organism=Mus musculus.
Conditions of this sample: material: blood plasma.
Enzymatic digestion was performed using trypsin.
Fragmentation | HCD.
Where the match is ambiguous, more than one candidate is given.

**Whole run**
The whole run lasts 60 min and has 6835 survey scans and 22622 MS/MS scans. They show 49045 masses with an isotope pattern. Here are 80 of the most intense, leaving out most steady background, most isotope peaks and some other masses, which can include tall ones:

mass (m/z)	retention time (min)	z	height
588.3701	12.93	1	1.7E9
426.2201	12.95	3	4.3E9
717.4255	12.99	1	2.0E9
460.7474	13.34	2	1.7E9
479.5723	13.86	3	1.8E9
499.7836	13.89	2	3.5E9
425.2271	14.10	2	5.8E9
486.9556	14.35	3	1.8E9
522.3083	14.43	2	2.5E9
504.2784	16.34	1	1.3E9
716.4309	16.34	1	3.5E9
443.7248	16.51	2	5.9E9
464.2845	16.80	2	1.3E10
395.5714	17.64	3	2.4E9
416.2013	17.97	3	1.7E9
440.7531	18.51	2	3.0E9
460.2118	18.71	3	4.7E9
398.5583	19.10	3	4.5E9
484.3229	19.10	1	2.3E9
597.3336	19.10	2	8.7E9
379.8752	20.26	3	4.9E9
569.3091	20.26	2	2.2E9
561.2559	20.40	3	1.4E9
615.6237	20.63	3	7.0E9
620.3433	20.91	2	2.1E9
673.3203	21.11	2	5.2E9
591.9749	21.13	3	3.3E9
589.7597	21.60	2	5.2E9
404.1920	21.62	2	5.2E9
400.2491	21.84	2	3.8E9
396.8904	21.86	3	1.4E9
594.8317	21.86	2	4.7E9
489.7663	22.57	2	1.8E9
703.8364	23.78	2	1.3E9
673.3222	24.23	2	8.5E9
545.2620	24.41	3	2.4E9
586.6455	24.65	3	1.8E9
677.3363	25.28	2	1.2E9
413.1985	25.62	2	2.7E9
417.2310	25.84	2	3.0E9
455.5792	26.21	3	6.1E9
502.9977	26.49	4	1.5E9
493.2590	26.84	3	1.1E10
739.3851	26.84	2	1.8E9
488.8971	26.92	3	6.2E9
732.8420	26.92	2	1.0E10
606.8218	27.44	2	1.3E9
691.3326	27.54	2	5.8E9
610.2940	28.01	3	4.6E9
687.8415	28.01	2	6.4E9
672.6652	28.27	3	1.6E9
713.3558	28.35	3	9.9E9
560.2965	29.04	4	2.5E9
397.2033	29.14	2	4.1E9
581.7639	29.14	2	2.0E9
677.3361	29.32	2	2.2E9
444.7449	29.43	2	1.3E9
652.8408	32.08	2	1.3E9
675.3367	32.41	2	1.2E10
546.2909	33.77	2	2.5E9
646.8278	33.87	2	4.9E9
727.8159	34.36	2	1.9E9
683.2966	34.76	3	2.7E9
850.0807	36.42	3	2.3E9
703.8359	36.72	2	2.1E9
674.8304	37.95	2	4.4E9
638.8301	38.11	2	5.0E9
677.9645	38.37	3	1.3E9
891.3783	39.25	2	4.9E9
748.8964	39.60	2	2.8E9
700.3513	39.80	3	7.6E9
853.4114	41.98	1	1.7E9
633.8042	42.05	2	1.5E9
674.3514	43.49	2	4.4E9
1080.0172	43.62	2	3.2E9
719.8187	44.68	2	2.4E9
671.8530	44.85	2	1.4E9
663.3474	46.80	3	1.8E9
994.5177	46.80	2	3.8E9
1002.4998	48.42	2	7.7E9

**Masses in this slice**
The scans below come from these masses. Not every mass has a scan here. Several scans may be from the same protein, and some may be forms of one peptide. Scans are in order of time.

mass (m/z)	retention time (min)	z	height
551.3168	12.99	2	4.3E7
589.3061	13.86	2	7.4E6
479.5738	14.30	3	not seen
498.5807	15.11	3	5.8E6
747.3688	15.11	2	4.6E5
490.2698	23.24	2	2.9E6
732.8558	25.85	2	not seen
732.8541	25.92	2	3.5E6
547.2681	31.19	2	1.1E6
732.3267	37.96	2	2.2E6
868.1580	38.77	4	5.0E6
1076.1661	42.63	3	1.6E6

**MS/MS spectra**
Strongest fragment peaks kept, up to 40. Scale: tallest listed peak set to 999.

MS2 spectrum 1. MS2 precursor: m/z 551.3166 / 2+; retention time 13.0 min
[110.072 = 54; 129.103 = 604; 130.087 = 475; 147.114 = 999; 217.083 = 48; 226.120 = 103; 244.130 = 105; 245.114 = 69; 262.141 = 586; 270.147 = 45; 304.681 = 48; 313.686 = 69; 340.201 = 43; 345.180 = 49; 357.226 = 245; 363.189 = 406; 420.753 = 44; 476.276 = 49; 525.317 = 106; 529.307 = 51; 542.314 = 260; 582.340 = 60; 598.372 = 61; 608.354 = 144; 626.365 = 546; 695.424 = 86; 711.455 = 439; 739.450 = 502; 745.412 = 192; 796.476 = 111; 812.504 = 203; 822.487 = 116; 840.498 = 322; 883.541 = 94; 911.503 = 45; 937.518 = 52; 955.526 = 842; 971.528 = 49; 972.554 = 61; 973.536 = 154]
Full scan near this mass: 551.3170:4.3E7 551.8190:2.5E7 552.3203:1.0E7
Matched peaks:
- y(1), 147.114
- y(2), 262.141
- y(3), 363.189
- y(4), 476.276
- y(7), 745.412
- b(3), 357.226
- b(5), 525.317
- b(6), 626.365
- b(6)²⁺, 313.686
- b(7), 739.450
- b(8), 840.498
- b(8)²⁺, 420.753
- b(9), 955.526
- y(1)-H2O, 129.103
- y(1)-NH3, 130.087
- y(2)-H2O, 244.130
- y(2)-NH3, 245.114
- y(3)-H2O, 345.180
- y(9)-NH3, 971.528
- b(3)-NH3, 340.201
- b(6)-H2O, 608.354
- b(6)-H2O²⁺, 304.681
- b(8)-H2O, 822.487
- b(9)-H2O, 937.518
- a(6), 598.372
- a(7), 711.455
- a(8), 812.504
- prec-H2O²⁺, 542.314
- int TD, 217.083
- int PAT, 270.147
Leading candidate: LSRPATITDK (99%)
Protein: Plasminogen (Plg, P20918)

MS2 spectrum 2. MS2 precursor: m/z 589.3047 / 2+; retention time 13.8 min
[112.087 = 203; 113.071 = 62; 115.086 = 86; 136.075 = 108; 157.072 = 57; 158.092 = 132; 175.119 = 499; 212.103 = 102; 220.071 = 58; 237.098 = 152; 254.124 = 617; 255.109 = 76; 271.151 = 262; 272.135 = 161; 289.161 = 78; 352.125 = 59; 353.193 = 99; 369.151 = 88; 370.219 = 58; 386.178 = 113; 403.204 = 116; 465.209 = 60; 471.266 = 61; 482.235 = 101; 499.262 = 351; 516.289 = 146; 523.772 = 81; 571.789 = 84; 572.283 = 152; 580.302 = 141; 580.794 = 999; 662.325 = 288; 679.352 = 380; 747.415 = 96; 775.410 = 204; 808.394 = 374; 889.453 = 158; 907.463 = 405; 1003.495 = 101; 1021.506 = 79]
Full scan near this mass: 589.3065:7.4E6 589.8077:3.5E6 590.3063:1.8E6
Matched peaks:
- y(1), 175.119
- y(2), 289.161
- y(3), 403.204
- y(4), 516.289
- y(5), 679.352
- y(6), 808.394
- y(7), 907.463
- b(2), 271.151
- b(3), 370.219
- b(4), 499.262
- b(5), 662.325
- b(6), 775.410
- b(7), 889.453
- b(8), 1003.495
- y(1)-NH3, 158.092
- y(2)-NH3, 272.135
- y(3)-NH3, 386.178
- y(8)-NH3²⁺, 523.772
- b(2)-NH3, 254.124
- b(3)-NH3, 353.193
- b(4)-NH3, 482.235
- a(4), 471.266
- a(6), 747.415
- prec-H2O²⁺, 580.302
- prec-NH3²⁺, 580.794
- imm(R-NH3), 112.087
- imm(Y), 136.075
Leading candidate: NRVEYLNNR (99%)
Protein: Plasminogen (Plg, P20918)

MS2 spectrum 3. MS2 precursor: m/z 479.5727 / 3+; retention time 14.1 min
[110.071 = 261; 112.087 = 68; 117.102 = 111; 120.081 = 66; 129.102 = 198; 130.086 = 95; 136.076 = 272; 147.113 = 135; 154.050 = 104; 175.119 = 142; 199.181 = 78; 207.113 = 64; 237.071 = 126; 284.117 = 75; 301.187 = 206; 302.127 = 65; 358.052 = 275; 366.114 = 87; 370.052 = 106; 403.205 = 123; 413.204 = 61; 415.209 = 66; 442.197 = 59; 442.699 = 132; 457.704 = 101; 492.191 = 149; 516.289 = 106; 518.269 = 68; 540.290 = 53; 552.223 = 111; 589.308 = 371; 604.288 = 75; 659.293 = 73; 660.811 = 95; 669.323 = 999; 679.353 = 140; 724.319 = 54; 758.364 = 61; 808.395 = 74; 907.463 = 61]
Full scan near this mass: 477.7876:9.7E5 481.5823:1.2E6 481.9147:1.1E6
Compared with scan 2, the neutral mass is about 259.10 Da heavier. Shared peaks include scan 2's y(1), y(3), y(4), y(5), y(6) and y(7). Moved by the same mass: that scan's b(4) to 758.364 (b(6) here).
Matched peaks:
- y(1), 175.119
- y(3), 403.205
- y(4), 516.289
- y(5), 679.353
- y(6), 808.395
- y(7), 907.463
- y(9)²⁺, 589.308
- y(10)²⁺, 669.323
- b(6), 758.364
- y(10)-NH3²⁺, 660.811
- imm(R-NH3), 112.087
- imm(Y), 136.076
Leading candidate: VC[+57.0215]NRVEYLNNR (99%)
Protein: Plasminogen (Plg, P20918)

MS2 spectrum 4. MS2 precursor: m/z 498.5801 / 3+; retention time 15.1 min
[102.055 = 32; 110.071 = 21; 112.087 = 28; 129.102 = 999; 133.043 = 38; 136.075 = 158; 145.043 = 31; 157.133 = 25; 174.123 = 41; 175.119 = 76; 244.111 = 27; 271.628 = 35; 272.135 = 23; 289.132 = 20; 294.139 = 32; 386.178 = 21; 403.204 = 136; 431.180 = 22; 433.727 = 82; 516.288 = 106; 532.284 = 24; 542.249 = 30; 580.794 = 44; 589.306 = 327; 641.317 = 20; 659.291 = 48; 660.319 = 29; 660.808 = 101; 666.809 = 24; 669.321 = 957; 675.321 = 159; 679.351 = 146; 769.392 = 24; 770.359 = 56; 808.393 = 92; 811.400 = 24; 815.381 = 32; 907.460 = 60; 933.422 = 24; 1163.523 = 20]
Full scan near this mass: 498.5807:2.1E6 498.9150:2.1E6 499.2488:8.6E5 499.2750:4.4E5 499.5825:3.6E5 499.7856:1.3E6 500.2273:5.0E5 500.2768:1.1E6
Relative to scan 3, the neutral mass is about 57.02 Da heavier. Recurring here: that scan's y(1), y(3), y(4), y(5), y(6), y(7), y(9)²⁺ and y(10)²⁺. Shifted by that mass: scan 3's b(6) to 815.381.
Matched peaks:
- y(1), 175.119
- y(3), 403.204
- y(4), 516.288
- y(5), 679.351
- y(6), 808.393
- y(7), 907.460
- y(8)²⁺, 532.284
- y(9)²⁺, 589.306
- y(10)²⁺, 669.321
- b(4)²⁺, 294.139
- b(6), 815.381
- y(2)-NH3, 272.135
- y(3)-NH3, 386.178
- y(9)-NH3²⁺, 580.794
- y(10)-NH3²⁺, 660.808
- a(1), 129.102
- a(2), 289.132
- int C[+57.0215]NR, 431.180
- imm(E), 102.055
- imm(R-NH3), 112.087
- imm(C(cam)), 133.043
- imm(Y), 136.075
Leading candidate: [+57.0215]-VC[+57.0215]NRVEYLNNR (85%)
Protein: Plasminogen (Plg, P20918)

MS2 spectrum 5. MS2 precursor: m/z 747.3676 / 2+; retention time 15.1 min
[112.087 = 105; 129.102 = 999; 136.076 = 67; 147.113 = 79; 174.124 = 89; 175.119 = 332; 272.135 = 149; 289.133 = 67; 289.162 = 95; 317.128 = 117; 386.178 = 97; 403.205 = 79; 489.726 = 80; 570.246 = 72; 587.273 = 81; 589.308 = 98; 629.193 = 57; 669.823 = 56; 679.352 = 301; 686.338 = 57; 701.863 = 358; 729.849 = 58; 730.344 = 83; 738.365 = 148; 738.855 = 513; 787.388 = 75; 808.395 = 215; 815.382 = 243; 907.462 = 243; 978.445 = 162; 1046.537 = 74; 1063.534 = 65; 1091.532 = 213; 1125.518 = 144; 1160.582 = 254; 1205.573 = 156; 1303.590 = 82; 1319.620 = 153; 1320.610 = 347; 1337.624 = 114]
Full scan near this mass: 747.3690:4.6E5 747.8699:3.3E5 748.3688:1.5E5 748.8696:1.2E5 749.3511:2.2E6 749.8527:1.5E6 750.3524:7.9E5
Same neutral mass as scan 4, at another charge and at about the same time. Shared peaks include that scan's b(6), y(1), y(3), y(5), y(6), y(7) and y(9)²⁺.
Matched peaks:
- y(1), 175.119
- y(2), 289.162
- y(3), 403.205
- y(5), 679.352
- y(6), 808.395
- y(7), 907.462
- y(9)²⁺, 589.308
- b(2), 317.128
- b(4), 587.273
- b(5), 686.338
- b(6), 815.382
- b(7), 978.445
- b(7)²⁺, 489.726
- b(8), 1091.532
- b(9), 1205.573
- b(10), 1319.620
- y(2)-NH3, 272.135
- y(3)-NH3, 386.178
- y(8)-NH3, 1046.537
- y(9)-NH3, 1160.582
- y(10)-NH3, 1320.610
- b(4)-NH3, 570.246
- a(1), 129.102
- a(2), 289.133
- a(6), 787.388
- a(8), 1063.534
- prec-H2O²⁺, 738.365
- prec-NH3²⁺, 738.855
- imm(R-NH3), 112.087
- imm(Y), 136.076
Leading candidate: [+57.0215]-VC[+57.0215]NRVEYLNNR (80%)
Protein: Plasminogen (Plg, P20918), if the peptide is right

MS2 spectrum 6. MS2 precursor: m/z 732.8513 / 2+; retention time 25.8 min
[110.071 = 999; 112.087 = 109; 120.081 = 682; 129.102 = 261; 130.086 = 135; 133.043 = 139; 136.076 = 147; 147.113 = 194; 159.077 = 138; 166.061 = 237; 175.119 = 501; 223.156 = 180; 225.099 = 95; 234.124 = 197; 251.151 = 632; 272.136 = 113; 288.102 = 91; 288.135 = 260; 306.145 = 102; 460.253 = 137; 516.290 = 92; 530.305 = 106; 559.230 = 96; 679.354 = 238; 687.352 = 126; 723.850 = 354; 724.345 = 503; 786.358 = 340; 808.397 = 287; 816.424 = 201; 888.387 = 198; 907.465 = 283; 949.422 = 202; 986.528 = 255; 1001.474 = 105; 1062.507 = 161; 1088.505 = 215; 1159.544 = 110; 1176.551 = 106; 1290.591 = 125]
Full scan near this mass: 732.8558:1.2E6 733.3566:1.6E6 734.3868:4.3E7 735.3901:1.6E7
Compared with scan 3, the neutral mass is about 27.99 Da heavier. The peaks in common include scan 3's y(1), y(4), y(5), y(6) and y(7). Moved by the same mass: scan 3's b(6) to 786.358.
Matched peaks:
- y(1), 175.119
- y(4), 516.290
- y(5), 679.354
- y(6), 808.397
- y(7), 907.465
- b(2), 288.102
- b(6), 786.358
- b(7), 949.422
- b(8), 1062.507
- b(9), 1176.551
- b(10), 1290.591
- y(2)-NH3, 272.136
- prec-H2O²⁺, 723.850
- prec-NH3²⁺, 724.345
- imm(R-NH3), 112.087
- imm(C(cam)), 133.043
- imm(Y), 136.076
Leading candidate: [+27.9949]-VC[+57.0215]NRVEYLNNR (80%)
Protein: Plasminogen (Plg, P20918), if the peptide is right

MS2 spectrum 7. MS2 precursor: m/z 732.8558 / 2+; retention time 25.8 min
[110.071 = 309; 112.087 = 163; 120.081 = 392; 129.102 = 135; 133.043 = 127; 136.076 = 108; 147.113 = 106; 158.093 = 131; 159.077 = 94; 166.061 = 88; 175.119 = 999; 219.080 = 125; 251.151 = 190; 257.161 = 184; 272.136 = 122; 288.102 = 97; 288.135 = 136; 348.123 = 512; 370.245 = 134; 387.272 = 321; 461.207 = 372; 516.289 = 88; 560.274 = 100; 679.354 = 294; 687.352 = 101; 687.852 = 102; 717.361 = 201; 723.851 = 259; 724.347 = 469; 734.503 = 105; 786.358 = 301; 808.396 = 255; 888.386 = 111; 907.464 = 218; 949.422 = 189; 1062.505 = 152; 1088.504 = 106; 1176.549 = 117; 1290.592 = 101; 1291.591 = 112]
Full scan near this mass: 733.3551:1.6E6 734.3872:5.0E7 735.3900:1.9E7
Compared with scan 3, the neutral mass is about 28.00 Da heavier. The peaks in common include that scan's y(1), y(4), y(5), y(6) and y(7). Moved by the same mass: that scan's b(6) to 786.358.
Matched peaks:
- y(1), 175.119
- y(4), 516.289
- y(5), 679.354
- y(6), 808.396
- y(7), 907.464
- b(2), 288.102
- b(6), 786.358
- b(7), 949.422
- b(8), 1062.505
- b(9), 1176.549
- b(10), 1290.592
- y(1)-NH3, 158.093
- y(2)-NH3, 272.136
- prec-H2O²⁺, 723.851
- prec-NH3²⁺, 724.347
- imm(R-NH3), 112.087
- imm(C(cam)), 133.043
- imm(Y), 136.076
- b(10) iso1, 1291.591
Leading candidate: [+27.9949]-VC[+57.0215]NRVEYLNNR (85%)
Protein: Plasminogen (Plg, P20918)

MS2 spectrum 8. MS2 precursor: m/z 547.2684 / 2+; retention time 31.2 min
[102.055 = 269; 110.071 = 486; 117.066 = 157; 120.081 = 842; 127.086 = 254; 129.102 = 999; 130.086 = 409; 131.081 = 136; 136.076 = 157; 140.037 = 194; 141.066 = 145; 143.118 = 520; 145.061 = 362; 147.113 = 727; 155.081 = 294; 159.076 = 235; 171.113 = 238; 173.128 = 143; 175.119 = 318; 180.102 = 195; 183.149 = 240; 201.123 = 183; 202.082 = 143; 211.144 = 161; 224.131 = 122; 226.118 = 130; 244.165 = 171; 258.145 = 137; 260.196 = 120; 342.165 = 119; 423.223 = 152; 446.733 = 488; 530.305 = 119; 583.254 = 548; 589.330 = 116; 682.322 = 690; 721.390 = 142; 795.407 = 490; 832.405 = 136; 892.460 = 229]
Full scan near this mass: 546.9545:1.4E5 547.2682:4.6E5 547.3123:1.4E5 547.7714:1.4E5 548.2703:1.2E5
Matched peaks:
- y(1), 147.113
- y(3), 423.223
- y(4), 583.254
- y(5), 682.322
- y(6), 795.407
- y(7), 892.460
- y(7)²⁺, 446.733
- b(2), 145.061
- b(3), 202.082
- y(1)-H2O, 129.102
- y(1)-NH3, 130.086
- y(2)-H2O, 258.145
- a(2), 117.066
- int GP-CO, 127.086
- int GP, 155.081
- int PL-CO, 183.149
- int PL, 211.144
- imm(E), 102.055
- imm(F), 120.081
Leading candidate: SGGPLVC[+57.0215]FEK (99%)
Protein: Plasminogen (Plg, P20918)

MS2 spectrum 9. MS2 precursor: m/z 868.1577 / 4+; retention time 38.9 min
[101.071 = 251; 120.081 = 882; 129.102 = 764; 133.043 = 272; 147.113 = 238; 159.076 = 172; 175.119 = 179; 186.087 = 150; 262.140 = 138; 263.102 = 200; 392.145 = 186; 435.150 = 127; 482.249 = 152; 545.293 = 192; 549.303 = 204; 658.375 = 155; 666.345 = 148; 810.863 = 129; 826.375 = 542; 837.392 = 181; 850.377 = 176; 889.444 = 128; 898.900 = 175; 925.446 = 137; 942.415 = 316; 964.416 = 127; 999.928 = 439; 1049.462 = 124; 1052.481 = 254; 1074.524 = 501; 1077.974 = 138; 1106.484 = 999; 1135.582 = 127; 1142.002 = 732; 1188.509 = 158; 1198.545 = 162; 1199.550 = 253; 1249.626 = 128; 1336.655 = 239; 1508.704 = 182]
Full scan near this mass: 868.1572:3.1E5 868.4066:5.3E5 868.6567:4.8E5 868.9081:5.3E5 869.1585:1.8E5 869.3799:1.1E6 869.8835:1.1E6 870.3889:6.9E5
Matched peaks:
- y(1), 147.113
- y(2), 262.140
- y(5), 666.345
- y(6), 826.375
- y(7), 925.446
- y(9), 1135.582
- y(11), 1249.626
- y(12), 1336.655
- y(14), 1508.704
- y(16)²⁺, 898.900
- y(17)²⁺, 942.415
- y(18)²⁺, 999.928
- y(19)²⁺, 1049.462
- y(20)²⁺, 1077.974
- y(21)²⁺, 1106.484
- y(22)²⁺, 1142.002
- y(23)²⁺, 1198.545
- y(30)³⁺, 1052.481
- b(5), 545.293
- b(6), 658.375
- b(8), 889.444
- b(10), 1074.524
- y(1)-H2O, 129.102
- int GQ, 186.087
- imm(Q), 101.071
- imm(F), 120.081
- imm(C(cam)), 133.043
Leading candidate: VKSTELC[+57.0215]AGQLAGGVDSC[+57.0215]QGDSGGPLVC[+57.0215]FEKDK (99%)
Protein: Plasminogen (Plg, P20918)

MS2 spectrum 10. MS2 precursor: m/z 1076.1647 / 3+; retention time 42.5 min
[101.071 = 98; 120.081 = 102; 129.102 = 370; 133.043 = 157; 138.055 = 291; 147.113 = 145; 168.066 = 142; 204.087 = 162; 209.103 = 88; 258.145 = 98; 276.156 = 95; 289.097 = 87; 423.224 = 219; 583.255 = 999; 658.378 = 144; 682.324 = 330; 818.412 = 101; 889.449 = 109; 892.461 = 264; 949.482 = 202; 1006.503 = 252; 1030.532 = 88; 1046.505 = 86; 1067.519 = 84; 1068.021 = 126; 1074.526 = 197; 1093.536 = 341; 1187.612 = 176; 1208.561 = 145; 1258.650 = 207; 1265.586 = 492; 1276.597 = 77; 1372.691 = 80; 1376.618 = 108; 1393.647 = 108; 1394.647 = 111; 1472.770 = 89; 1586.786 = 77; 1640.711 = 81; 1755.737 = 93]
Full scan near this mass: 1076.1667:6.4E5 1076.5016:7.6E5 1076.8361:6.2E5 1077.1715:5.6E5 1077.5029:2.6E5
Compared with scan 9, this peptide measures about 243.13 Da lighter. Shared peaks include that scan's b(6), b(8), b(10) and y(1). Shifted by that mass: scan 9's y(5) to 423.224 (y(3) here), y(6) to 583.255 (y(4) here), y(7) to 682.324 (y(5) here), y(9) to 892.461 (y(7) here), y(11) to 1006.503 (y(9) here).
Matched peaks:
- y(1), 147.113
- y(2), 276.156
- y(3), 423.224
- y(4), 583.255
- y(5), 682.324
- y(7), 892.461
- y(8), 949.482
- y(9), 1006.503
- y(10), 1093.536
- y(11), 1208.561
- y(12), 1265.586
- y(13), 1393.647
- y(15), 1640.711
- y(16), 1755.737
- b(6), 658.378
- b(7), 818.412
- b(8), 889.449
- b(10), 1074.526
- b(11), 1187.612
- b(12), 1258.650
- b(14), 1372.691
- b(16), 1586.786
- y(1)-H2O, 129.102
- y(2)-H2O, 258.145
- y(13)-NH3, 1376.618
- int C[+57.0215]Q, 289.097
- imm(Q), 101.071
- imm(F), 120.081
- imm(C(cam)), 133.043
- y(13) iso1, 1394.647
Leading candidate: VKSTELC[+57.0215]AGQLAGGVDSC[+57.0215]QGDSGGPLVC[+57.0215]FEK (99%)
Protein: Plasminogen (Plg, P20918)

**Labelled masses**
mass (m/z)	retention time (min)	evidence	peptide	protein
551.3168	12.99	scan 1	LSRPATITDK	Plg
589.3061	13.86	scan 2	NRVEYLNNR	Plg
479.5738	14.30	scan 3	VC[+57.0215]NRVEYLNNR	Plg
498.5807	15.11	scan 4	[+57.0215]-VC[+57.0215]NRVEYLNNR	Plg
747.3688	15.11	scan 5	[+57.0215]-VC[+57.0215]NRVEYLNNR (uncertain)	Plg, if the peptide is right
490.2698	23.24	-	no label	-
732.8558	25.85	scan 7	[+27.9949]-VC[+57.0215]NRVEYLNNR	Plg
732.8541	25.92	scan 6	[+27.9949]-VC[+57.0215]NRVEYLNNR (uncertain)	Plg, if the peptide is right
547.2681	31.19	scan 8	SGGPLVC[+57.0215]FEK	Plg
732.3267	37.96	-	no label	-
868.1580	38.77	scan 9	VKSTELC[+57.0215]AGQLAGGVDSC[+57.0215]QGDSGGPLVC[+57.0215]FEKDK	Plg
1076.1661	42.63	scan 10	VKSTELC[+57.0215]AGQLAGGVDSC[+57.0215]QGDSGGPLVC[+57.0215]FEK	Plg

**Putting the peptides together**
- Scans 1, 2, 3, 4, 7, 8, 9 and 10: 6 peptides of Plasminogen (Plg, P20918). These scans cover residues 673-682 and 730-773 of its 812 residues. Scans 5 and 6 may belong here too.